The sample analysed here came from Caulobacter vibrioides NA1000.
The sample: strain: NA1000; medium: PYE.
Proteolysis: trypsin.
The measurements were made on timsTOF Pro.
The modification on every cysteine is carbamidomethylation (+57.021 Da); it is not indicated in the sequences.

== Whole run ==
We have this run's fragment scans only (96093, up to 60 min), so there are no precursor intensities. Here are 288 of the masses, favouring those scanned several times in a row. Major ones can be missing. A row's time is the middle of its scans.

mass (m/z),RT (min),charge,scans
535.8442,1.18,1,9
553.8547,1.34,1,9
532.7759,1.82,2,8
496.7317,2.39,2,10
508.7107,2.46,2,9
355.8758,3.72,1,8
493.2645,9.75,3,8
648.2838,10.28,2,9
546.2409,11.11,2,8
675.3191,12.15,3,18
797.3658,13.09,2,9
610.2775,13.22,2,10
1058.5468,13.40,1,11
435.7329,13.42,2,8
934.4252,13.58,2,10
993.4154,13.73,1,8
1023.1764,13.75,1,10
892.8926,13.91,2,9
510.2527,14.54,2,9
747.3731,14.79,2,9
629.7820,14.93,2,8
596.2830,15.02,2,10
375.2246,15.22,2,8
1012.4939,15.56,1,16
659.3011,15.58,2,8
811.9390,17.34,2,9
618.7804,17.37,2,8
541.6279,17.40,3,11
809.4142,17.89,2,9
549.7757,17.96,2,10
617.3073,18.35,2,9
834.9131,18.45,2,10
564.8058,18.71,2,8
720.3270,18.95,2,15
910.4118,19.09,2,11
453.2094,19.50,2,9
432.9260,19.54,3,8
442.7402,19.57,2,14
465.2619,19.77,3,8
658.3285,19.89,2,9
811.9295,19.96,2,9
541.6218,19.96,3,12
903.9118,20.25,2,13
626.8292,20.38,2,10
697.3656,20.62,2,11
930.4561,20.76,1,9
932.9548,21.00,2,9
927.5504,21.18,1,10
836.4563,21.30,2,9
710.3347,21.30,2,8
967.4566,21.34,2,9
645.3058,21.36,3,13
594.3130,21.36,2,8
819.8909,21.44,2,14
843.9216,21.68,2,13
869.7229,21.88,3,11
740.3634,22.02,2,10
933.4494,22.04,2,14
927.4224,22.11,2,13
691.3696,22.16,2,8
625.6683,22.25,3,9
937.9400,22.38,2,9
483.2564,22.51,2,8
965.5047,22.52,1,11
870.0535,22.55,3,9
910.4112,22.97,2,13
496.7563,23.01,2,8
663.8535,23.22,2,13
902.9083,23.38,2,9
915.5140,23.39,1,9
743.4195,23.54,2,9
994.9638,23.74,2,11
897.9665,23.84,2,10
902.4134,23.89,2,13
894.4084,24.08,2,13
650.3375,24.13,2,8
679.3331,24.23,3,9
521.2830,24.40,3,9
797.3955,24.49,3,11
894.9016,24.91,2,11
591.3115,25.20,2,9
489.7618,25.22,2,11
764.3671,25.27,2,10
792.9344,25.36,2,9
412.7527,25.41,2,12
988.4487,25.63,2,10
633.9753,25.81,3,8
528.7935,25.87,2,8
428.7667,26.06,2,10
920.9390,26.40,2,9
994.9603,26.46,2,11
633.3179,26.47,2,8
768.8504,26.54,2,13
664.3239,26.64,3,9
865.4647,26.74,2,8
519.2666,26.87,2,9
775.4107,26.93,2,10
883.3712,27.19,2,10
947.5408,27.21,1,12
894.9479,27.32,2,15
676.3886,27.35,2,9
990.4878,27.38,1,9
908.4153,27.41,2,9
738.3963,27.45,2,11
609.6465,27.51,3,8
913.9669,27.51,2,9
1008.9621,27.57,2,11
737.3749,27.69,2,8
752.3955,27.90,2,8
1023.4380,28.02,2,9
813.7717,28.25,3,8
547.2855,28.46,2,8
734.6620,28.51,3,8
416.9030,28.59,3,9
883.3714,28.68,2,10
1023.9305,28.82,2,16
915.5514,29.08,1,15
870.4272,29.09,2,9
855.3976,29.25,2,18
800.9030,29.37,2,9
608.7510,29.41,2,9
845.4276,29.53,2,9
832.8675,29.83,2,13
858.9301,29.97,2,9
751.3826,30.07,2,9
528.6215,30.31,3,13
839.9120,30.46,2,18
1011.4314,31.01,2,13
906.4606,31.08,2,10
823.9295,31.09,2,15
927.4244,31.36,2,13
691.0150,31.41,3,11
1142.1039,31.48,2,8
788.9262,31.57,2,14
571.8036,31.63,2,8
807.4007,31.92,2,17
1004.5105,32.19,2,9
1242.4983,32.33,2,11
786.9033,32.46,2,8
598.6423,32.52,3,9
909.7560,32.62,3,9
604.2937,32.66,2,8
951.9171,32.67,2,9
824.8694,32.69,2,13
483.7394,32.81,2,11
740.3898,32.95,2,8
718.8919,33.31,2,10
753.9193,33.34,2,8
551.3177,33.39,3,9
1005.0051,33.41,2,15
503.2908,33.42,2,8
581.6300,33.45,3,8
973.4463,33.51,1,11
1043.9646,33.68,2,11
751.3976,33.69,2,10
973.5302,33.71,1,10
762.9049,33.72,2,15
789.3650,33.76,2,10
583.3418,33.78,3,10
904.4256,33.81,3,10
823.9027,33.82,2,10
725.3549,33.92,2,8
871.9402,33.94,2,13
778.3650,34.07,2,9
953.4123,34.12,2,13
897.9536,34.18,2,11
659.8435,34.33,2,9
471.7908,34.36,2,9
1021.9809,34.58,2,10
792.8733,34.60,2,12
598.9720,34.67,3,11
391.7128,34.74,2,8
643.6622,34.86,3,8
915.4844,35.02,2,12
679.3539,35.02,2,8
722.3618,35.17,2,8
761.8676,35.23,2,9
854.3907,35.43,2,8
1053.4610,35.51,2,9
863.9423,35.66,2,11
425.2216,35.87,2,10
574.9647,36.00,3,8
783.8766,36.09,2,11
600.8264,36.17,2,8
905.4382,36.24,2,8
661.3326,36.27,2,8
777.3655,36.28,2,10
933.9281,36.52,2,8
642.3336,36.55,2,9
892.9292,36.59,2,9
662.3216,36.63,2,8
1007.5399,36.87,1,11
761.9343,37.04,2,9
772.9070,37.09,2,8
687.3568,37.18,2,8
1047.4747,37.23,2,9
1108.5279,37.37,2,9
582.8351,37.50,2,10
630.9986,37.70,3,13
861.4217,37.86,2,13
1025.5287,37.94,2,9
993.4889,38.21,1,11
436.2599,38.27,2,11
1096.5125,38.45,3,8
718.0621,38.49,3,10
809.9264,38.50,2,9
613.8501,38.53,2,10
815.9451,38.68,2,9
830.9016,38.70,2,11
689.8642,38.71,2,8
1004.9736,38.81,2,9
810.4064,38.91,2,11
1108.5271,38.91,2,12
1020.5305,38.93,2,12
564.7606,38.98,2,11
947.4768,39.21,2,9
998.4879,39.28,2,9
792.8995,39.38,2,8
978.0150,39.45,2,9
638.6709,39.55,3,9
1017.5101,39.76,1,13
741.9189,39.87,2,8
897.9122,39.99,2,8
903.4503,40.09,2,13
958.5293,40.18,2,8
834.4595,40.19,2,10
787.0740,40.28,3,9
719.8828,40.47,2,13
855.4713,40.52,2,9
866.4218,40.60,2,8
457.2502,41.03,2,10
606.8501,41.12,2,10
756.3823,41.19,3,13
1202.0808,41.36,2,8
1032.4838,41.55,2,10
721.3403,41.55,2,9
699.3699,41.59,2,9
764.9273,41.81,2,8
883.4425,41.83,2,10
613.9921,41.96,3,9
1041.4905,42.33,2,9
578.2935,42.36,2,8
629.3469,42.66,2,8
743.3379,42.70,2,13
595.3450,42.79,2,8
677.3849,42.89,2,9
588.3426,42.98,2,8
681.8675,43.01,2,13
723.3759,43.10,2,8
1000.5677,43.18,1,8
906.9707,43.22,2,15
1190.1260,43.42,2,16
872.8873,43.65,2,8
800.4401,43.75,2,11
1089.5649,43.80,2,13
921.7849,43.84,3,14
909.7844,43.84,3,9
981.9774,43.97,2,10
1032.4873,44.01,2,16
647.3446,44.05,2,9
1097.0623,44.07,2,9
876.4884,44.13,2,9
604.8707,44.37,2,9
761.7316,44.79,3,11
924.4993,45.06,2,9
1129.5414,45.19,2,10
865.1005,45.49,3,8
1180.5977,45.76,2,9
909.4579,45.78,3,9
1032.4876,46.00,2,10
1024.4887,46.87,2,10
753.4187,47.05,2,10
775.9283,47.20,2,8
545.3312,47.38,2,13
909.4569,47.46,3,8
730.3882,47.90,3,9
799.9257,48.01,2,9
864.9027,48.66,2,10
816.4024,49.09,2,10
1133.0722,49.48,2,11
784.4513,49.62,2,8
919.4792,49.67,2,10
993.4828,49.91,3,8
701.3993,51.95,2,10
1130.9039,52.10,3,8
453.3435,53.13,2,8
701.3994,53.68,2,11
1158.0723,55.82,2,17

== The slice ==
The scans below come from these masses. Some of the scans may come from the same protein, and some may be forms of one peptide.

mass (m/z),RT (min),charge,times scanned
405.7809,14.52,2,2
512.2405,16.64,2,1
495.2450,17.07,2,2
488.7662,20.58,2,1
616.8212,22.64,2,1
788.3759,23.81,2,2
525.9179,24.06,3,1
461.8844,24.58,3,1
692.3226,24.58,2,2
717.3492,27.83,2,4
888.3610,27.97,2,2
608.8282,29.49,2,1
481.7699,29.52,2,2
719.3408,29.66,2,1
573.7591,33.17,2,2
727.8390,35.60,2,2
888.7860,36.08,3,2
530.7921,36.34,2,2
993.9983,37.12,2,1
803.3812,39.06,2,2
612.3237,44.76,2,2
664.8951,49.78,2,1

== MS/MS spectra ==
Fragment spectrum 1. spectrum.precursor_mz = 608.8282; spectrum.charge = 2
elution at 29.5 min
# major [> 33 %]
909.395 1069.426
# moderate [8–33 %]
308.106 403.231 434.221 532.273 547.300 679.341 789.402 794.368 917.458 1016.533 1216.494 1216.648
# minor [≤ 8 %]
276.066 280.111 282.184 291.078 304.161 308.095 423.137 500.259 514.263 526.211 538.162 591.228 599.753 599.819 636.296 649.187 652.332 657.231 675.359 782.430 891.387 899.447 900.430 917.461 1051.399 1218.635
Match: LSVQNQLGAMR - very high, 99%
From: TonB-dependent receptor (CCNA_00451, A0A0H3C3S0)
Assigned peaks:
282.184,b3-H2O
434.221,y4
500.259,y9-NH3(2+)
547.300,y5
599.819,p-H2O(2+)
675.359,y6
789.402,y7
900.430,y8-NH3
917.461,y8
1016.533,y9
1216.648,p
Probably mixed in: FCDDFEVER, charge 2, m/z 608.75; its peaks: y2 304.161, b2 308.106, y3 403.231, y4 532.273, b4 538.162, y5 679.341, y6 794.368, y7 909.395, y8 1069.426

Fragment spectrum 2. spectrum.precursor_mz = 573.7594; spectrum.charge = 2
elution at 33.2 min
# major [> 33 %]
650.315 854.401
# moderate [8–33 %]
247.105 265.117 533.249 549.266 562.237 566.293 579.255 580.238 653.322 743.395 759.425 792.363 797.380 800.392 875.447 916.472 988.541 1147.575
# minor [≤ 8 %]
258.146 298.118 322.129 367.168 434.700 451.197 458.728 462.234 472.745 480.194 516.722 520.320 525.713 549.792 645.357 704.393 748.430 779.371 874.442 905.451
Match: EYGFTSWEK - very high, 99%
From: TonB-dependent receptor (CCNA_00451, A0A0H3C3S0)
Assigned peaks:
258.146,y2-H2O
265.117,a2
462.234,y3
549.266,y4
580.238,b5-H2O
650.315,y5
779.371,y6-H2O
797.380,y6
854.401,y7

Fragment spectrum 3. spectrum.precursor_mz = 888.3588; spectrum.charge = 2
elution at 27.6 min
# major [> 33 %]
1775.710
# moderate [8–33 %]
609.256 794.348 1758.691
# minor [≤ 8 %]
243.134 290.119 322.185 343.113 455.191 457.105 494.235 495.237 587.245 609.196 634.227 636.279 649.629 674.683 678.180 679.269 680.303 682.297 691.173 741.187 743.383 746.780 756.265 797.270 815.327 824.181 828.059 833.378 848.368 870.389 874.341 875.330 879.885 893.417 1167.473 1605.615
Match: LGYDCNCVNAN(+0.98)GDFR - very high, 98%
From: TonB-dependent receptor (CCNA_00451, A0A0H3C3S0)
Assigned peaks:
322.185,y2
494.235,y4
609.256,y5
680.303,y6
794.348,y7
893.417,y8
1167.473,b10
1605.615,y13
1775.710,p

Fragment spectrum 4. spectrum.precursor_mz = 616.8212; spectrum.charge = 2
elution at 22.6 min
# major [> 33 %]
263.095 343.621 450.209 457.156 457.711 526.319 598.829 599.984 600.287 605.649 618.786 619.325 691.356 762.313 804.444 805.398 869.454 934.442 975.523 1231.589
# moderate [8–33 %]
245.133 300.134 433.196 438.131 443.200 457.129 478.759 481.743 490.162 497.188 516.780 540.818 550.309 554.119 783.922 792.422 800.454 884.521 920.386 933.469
Compared with scan 1, this peptide measures about 15.99 Da heavier. Shifted by that mass: that scan's y4 to 450.209, y6 to 691.356, y7 to 805.398, y8 to 933.469.
Match: LSVQNQLGAM(+15.99)R - high, 90%
From: TonB-dependent receptor (CCNA_00451, A0A0H3C3S0)
Assigned peaks:
450.209,y4
691.356,y6
805.398,y7
869.454,y8-CH4SO
933.469,y8

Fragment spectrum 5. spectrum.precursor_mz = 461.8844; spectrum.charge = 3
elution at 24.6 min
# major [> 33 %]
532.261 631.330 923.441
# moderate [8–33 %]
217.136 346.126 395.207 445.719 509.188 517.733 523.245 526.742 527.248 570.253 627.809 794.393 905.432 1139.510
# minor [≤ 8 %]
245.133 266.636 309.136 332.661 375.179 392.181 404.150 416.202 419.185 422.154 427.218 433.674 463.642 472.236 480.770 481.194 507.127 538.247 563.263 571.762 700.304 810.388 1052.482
Match: MISEEYVHYGR - very high, 99%
From: TonB-dependent receptor (CCNA_00451, A0A0H3C3S0)
Assigned peaks:
217.136,a2
245.133,b2
266.636,y4(2+)
346.126,internal SEE
392.181,internal EYV
395.207,y3
422.154,internal EEY
509.188,internal SEEY
517.733,y8-H2O(2+)
526.742,y8(2+)
527.248,y8(2+) iso1
532.261,y4
563.263,internal YVHY
570.253,y9(2+)
631.330,y5
794.393,y6
905.432,y7-H2O
923.441,y7
1052.482,y8
1139.510,y9

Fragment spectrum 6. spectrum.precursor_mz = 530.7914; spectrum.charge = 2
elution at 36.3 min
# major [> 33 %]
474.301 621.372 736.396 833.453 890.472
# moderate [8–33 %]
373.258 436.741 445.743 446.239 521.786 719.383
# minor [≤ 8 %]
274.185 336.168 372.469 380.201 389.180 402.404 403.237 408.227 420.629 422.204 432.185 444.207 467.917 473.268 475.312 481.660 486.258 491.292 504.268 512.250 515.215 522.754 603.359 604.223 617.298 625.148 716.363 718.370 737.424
Match: GLGPDFTVVR - very high, 99%
From: TonB-dependent receptor (CCNA_00451, A0A0H3C3S0)
Assigned peaks:
274.185,y2
373.258,y3
408.227,y7-H2O(2+)
422.204,b5-H2O
436.741,y8-H2O(2+)
445.743,y8(2+)
474.301,y4
521.786,p-H2O(2+)
603.359,y5-H2O
621.372,y5
719.383,y6-NH3
736.396,y6
833.453,y7
890.472,y8

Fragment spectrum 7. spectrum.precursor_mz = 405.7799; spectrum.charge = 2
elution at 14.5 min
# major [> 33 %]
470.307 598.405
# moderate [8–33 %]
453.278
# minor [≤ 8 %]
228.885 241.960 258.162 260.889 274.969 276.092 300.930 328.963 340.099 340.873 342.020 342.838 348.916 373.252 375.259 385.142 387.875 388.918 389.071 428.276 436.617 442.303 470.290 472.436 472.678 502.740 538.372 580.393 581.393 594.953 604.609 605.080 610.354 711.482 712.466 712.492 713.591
Match: VIKPVVR - high, 95%
From: Aryl-alcohol dehydrogenase (CCNA_02479, A0A0H3C967)
Assigned peaks:
373.252,y3
453.278,y4-NH3
470.307,y4
598.405,y5
711.482,y6

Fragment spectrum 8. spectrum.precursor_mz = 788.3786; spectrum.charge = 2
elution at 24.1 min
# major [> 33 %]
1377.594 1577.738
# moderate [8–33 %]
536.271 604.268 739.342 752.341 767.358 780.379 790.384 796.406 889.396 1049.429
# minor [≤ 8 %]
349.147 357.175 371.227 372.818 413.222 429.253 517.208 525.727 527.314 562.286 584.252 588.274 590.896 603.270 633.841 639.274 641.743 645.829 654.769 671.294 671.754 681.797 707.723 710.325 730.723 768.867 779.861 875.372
Match: VVATGVCHTDMVMR - high, 90%
From: Aryl-alcohol dehydrogenase (CCNA_02479, A0A0H3C967)
Assigned peaks:
371.227,b4
527.314,b6
536.271,y4
603.270,y10(2+)
752.341,y6
779.861,p-NH3(2+)
889.396,y7
1049.429,y8
1377.594,y12

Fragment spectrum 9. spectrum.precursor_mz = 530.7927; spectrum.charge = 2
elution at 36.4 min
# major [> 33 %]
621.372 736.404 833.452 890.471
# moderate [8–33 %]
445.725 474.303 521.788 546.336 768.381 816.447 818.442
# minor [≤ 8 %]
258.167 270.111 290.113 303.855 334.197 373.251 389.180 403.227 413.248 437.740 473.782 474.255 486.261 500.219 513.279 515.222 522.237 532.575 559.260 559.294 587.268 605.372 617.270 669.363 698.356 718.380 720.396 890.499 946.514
Same precursor as scan 6 and at about the same time. Recurring here: that scan's y4, y5, y6, y7 and y8.
Match: GLGPDFTVVR - very high, 99%
From: TonB-dependent receptor (CCNA_00451, A0A0H3C3S0)
Assigned peaks:
474.303,y4
521.788,p-H2O(2+)
621.372,y5
736.404,y6
833.452,y7
890.471,y8

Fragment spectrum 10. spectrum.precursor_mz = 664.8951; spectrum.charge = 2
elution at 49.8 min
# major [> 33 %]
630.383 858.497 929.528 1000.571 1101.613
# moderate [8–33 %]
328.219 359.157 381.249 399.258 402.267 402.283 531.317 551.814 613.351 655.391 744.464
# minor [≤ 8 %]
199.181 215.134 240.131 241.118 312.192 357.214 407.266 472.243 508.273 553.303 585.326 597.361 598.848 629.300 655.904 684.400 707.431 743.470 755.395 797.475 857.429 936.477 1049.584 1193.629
Match: unknown
Some peaks fit a peptide that may have been co-isolated: LITAADLVEGVVK, charge 2, m/z 664.39; its peaks: b4 399.258, y5 531.317, b6 585.326, y6 630.383, y7 743.470, b8 797.475, y8 858.497, y9 929.528, y10 1000.571, y11 1101.613

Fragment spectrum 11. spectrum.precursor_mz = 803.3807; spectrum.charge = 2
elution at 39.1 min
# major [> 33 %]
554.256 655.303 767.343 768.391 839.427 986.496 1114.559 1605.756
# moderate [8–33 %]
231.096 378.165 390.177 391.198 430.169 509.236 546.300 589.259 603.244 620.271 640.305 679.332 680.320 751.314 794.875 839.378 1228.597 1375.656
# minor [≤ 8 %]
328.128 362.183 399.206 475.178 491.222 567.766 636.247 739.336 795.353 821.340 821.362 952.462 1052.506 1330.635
Match: TEFNQFALTYDTR - very high, 99%
From: TonB-dependent receptor (CCNA_00451, A0A0H3C3S0)
Assigned peaks:
231.096,b2
378.165,b3
390.177,internal FNQ
391.198,y3
475.178,b4-NH3
554.256,y4
603.244,b5-NH3
620.271,b5
655.303,y5
679.332,y11-H2O(2+)
767.343,b6
768.391,y6
794.875,p-NH3(2+)
821.340,b7-NH3
839.427,y7
986.496,y8
1052.506,b9
1114.559,y9
1228.597,y10
1375.656,y11
1605.756,p

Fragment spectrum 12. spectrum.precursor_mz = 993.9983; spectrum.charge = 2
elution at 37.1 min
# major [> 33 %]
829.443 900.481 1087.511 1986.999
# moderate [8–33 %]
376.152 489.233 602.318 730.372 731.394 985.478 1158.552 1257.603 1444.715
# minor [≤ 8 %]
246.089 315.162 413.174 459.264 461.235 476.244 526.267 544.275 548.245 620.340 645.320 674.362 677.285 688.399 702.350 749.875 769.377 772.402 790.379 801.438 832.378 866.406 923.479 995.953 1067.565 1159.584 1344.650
Match: DPYLIQVAPSATNNNDVR - high, 90%
From: TonB-dependent receptor (CCNA_00451, A0A0H3C3S0)
Assigned peaks:
376.152,b3
461.235,a4
489.233,b4
602.318,b5
730.372,b6
749.875,y14(2+)
829.443,b7
832.378,y7
900.481,b8
985.478,p-NH3(2+)
1087.511,y10
1158.552,y11
1257.603,y12

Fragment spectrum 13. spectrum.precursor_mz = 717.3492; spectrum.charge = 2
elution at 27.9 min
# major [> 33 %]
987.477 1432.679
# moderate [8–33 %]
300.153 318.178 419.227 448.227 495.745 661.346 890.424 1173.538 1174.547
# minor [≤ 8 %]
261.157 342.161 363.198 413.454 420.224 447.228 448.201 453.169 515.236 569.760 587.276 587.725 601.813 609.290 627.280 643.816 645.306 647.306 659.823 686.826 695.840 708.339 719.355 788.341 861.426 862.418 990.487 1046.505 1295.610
Match: FLGEPNDGDITQK - very high, 99%
From: TonB-dependent receptor (CCNA_01585, A0A0H3C7T0)
Assigned peaks:
261.157,b2
300.153,internal LGE
318.178,b3
419.227,a4
447.228,b4
587.276,y11(2+)
643.816,y12(2+)
661.346,y6
708.339,p-H2O(2+)
890.424,y8
987.477,y9
1173.538,y11
1174.547,y11 iso1

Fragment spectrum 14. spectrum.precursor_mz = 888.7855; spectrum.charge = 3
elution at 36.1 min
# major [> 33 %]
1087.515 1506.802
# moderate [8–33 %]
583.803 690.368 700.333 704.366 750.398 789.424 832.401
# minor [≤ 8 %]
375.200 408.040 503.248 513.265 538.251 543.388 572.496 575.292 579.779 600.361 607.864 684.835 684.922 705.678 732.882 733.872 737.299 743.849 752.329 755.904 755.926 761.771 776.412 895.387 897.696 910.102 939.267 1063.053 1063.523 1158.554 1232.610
Compared with scan 12, the neutral mass is about 677.35 Da heavier. Recurring here: scan 12's y10 and y11. Moved by the same mass: that scan's b7 to 1506.802 (b13 here).
Match: ISASYRDPYLIQVAPSATNNNDVR - high, 90%
From: TonB-dependent receptor (CCNA_00451, A0A0H3C3S0)
Assigned peaks:
503.248,y4
575.292,b10-NH3(2+)
579.779,y11(2+)
583.803,b10(2+)
684.835,y13-NH3(2+)
704.366,b12(2+)
789.424,b14(2+)
832.401,y7
1063.053,y19-H2O(2+)
1063.523,y19-NH3(2+)
1087.515,y10
1158.554,y11
1232.610,y22(2+)
1506.802,b13

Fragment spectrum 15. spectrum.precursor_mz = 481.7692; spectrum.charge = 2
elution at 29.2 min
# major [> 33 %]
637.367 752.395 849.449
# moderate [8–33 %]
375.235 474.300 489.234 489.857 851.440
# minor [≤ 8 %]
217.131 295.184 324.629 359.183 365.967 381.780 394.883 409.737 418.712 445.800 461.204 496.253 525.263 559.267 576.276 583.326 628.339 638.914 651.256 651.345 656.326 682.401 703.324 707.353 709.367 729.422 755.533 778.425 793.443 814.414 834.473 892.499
Match: LPDYVTVR - very high, 99%
From: TonB-dependent receptor (CCNA_01585, A0A0H3C7T0)
Assigned peaks:
375.235,y3
474.300,y4
489.234,b4
637.367,y5
752.395,y6
849.449,y7

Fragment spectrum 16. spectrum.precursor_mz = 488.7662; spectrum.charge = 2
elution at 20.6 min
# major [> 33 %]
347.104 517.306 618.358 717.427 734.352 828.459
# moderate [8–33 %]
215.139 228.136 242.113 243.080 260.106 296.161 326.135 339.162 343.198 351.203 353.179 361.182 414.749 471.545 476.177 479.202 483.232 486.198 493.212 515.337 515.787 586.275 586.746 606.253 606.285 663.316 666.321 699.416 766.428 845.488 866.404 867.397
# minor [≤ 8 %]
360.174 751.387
Match: MQVTAAVTR - very high, 98%
From: Aryl-alcohol dehydrogenase (CCNA_02479, A0A0H3C967)
Assigned peaks:
228.136,internal QV
243.080,b2-NH3
260.106,b2
343.198,internal VTAA
517.306,y5
618.358,y6
699.416,y7-H2O
717.427,y7
828.459,y8-NH3
845.488,y8

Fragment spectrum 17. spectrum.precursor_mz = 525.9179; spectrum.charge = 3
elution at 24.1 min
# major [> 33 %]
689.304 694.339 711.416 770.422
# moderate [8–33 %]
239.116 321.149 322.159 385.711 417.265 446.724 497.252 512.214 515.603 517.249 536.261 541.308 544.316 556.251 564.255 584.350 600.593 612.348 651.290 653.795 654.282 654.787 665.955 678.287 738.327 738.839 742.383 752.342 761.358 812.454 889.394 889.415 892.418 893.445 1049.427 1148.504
Same neutral mass as scan 8, at another charge and at about the same time. Shared peaks include scan 8's y4, y6, y7 and y8.
Match: VVATGVCHTDMVMR - very high, 99%
From: Aryl-alcohol dehydrogenase (CCNA_02479, A0A0H3C967)
Assigned peaks:
536.261,y4
651.290,y5
653.795,y11(2+)
689.304,y12(2+)
738.839,y13(2+)
752.342,y6
889.394,y7
1049.427,y8
1148.504,y9

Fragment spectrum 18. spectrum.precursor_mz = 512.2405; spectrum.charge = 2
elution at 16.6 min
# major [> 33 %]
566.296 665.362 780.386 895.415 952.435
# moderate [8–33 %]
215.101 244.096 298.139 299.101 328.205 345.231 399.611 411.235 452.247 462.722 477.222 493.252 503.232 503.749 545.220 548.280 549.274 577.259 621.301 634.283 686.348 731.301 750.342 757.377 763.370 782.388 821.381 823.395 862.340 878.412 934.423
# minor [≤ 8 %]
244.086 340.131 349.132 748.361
Match: AGDDVNTGFK - very high, 99%
From: TonB-dependent receptor (CCNA_01585, A0A0H3C7T0)
Assigned peaks:
215.101,internal DV
244.096,b3
452.247,y4
503.232,p-H2O(2+)
548.280,y5-H2O
549.274,y5-NH3
566.296,y5
665.362,y6
763.370,y7-NH3
780.386,y7
895.415,y8
934.423,y9-H2O
952.435,y9

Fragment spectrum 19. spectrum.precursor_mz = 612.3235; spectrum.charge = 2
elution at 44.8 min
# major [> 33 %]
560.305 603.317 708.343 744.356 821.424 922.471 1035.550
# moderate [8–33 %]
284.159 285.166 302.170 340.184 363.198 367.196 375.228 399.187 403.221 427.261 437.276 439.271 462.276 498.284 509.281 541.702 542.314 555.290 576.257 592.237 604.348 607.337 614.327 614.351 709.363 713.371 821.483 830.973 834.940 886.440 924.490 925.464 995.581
Match: STLTLDMMLAK - very high, 99%
From: TonB-dependent receptor (CCNA_00451, A0A0H3C3S0)
Assigned peaks:
284.159,b3-H2O
302.170,b3
403.221,b4
462.276,y4
498.284,b5-H2O
509.281,y9-H2O(2+)
603.317,p-H2O(2+)
708.343,y6
744.356,b7-H2O
821.424,y7
922.471,y8
1035.550,y9

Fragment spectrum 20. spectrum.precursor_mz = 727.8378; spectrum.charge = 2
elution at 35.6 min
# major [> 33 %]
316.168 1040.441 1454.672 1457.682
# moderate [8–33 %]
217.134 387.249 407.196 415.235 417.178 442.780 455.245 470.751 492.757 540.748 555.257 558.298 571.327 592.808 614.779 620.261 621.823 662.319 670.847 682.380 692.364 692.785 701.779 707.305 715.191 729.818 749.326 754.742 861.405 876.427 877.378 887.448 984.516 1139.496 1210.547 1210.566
Match: MIAVYQDTDGWR - very high, 99%
From: TonB-dependent receptor (CCNA_01585, A0A0H3C7T0)
Assigned peaks:
217.134,a2
316.168,b3
415.235,b4
662.319,y11(2+)
749.326,y6
877.378,y7
1040.441,y8
1210.547,y10
1454.672,p

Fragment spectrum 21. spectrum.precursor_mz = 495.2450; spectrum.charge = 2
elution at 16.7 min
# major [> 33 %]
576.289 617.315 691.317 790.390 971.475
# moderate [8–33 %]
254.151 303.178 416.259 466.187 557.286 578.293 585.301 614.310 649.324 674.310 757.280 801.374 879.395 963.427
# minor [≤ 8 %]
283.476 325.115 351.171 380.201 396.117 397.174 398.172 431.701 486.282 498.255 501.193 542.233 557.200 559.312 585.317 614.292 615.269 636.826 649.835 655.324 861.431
Match: QAVDCLGAR - very high, 99%
From: Aryl-alcohol dehydrogenase (CCNA_02479, A0A0H3C967)
Assigned peaks:
303.178,y3
397.174,b4-NH3
416.259,y4
557.200,b5-NH3
576.289,y5
691.317,y6
790.390,y7
861.431,y8

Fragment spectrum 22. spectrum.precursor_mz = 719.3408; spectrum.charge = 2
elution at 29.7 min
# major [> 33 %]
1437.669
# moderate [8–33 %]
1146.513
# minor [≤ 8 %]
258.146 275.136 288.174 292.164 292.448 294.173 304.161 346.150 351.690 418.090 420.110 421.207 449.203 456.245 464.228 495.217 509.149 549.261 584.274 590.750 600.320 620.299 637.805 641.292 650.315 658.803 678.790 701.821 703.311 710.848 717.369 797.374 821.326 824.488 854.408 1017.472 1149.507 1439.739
Compared with scan 2, this peptide measures about 291.16 Da heavier. Recurring here: scan 2's y4, y5, y6 and y7.
Match: YKEYGFTSWEK - very high, 99%
From: TonB-dependent receptor (CCNA_00451, A0A0H3C3S0)
Assigned peaks:
258.146,y2-H2O
275.136,b2-NH3
292.164,b2
421.207,b3
549.261,y4
584.274,b4
637.805,y10(2+)
641.292,b5
650.315,y5
797.374,y6
854.408,y7
1017.472,y8
1146.513,y9
1437.669,p

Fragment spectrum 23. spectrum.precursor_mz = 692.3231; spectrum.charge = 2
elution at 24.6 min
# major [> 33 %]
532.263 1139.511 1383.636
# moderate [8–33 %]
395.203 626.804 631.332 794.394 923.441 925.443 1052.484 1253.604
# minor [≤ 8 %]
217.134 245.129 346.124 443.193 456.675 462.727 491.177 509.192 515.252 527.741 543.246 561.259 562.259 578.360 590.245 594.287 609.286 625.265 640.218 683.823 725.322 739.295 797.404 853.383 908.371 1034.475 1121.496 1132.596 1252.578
Same neutral mass as scan 5, at another charge and at about the same time. Recurring here: that scan's b2, y3, y4, y5, y6, y7, y8 and y9.
Match: MISEEYVHYGR - very high, 99%
From: TonB-dependent receptor (CCNA_00451, A0A0H3C3S0)
Assigned peaks:
217.134,a2
245.129,b2
346.124,internal SEE
395.203,y3
443.193,b4-H2O
532.263,y4
561.259,y9-H2O(2+)
590.245,b5
626.804,y10(2+)
631.332,y5
794.394,y6
923.441,y7
1034.475,y8-H2O
1052.484,y8
1121.496,y9-H2O
1139.511,y9
1252.578,y10
1383.636,p

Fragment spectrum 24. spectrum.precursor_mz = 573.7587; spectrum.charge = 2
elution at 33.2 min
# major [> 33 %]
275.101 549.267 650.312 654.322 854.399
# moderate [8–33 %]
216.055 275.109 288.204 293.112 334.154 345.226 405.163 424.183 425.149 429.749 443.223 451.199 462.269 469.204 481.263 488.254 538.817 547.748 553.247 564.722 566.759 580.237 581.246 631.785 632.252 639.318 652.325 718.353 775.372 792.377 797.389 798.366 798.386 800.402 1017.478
Same precursor as scan 2 and at about the same time. The peaks in common include scan 2's y4, y5, y6 and y7.
Match: EYGFTSWEK - very high, 99%
From: TonB-dependent receptor (CCNA_00451, A0A0H3C3S0)
Assigned peaks:
275.101,b2-H2O
293.112,b2
469.204,internal YGFT
549.267,y4
580.237,b5-H2O
650.312,y5
797.389,y6
854.399,y7
1017.478,y8

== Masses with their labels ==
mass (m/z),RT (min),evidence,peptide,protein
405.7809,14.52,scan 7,VIKPVVR,Aryl-alcohol dehydrogenase (A0A0H3C967)
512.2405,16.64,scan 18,AGDDVNTGFK,TonB-dependent receptor (A0A0H3C7T0)
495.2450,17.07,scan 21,QAVDCLGAR,Aryl-alcohol dehydrogenase (A0A0H3C967)
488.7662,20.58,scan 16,MQVTAAVTR,Aryl-alcohol dehydrogenase (A0A0H3C967)
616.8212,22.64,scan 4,LSVQNQLGAM(+15.99)R,TonB-dependent receptor (A0A0H3C3S0)
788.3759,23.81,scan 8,VVATGVCHTDMVMR,Aryl-alcohol dehydrogenase (A0A0H3C967)
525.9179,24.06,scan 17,VVATGVCHTDMVMR,Aryl-alcohol dehydrogenase (A0A0H3C967)
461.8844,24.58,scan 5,MISEEYVHYGR,TonB-dependent receptor (A0A0H3C3S0)
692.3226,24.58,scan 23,MISEEYVHYGR,TonB-dependent receptor (A0A0H3C3S0)
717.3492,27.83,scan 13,FLGEPNDGDITQK,TonB-dependent receptor (A0A0H3C7T0)
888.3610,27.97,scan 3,LGYDCNCVNAN(+0.98)GDFR,TonB-dependent receptor (A0A0H3C3S0)
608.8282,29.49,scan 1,LSVQNQLGAMR,TonB-dependent receptor (A0A0H3C3S0)
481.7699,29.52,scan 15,LPDYVTVR,TonB-dependent receptor (A0A0H3C7T0)
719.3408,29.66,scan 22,YKEYGFTSWEK,TonB-dependent receptor (A0A0H3C3S0)
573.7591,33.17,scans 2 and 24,EYGFTSWEK,TonB-dependent receptor (A0A0H3C3S0)
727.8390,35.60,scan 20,MIAVYQDTDGWR,TonB-dependent receptor (A0A0H3C7T0)
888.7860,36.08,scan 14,ISASYRDPYLIQVAPSATNNNDVR,TonB-dependent receptor (A0A0H3C3S0)
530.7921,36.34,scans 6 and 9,GLGPDFTVVR,TonB-dependent receptor (A0A0H3C3S0)
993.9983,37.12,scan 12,DPYLIQVAPSATNNNDVR,TonB-dependent receptor (A0A0H3C3S0)
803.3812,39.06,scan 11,TEFNQFALTYDTR,TonB-dependent receptor (A0A0H3C3S0)
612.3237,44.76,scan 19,STLTLDMMLAK,TonB-dependent receptor (A0A0H3C3S0)
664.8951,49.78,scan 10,unknown,-

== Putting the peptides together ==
- Scans 1, 2, 3, 4, 5, 6, 9, 11, 12, 14, 19, 22, 23 and 24: 10 peptides of TonB-dependent receptor (CCNA_00451, A0A0H3C3S0). These scans cover residues 112-121, 346-356, 415-427, 536-546, 611-636, 928-951 and 993-1003 of its 1013 residues.
- Scans 7, 8, 16, 17 and 21: 4 peptides of Aryl-alcohol dehydrogenase (CCNA_02479, A0A0H3C967). These scans cover residues 1-9, 34-47, 269-277 and 358-364 of its 366 residues.
- Scans 13, 15, 18 and 20: 4 peptides of TonB-dependent receptor (CCNA_01585, A0A0H3C7T0). These scans cover residues 201-212, 268-280 and 625-642 of its 693 residues.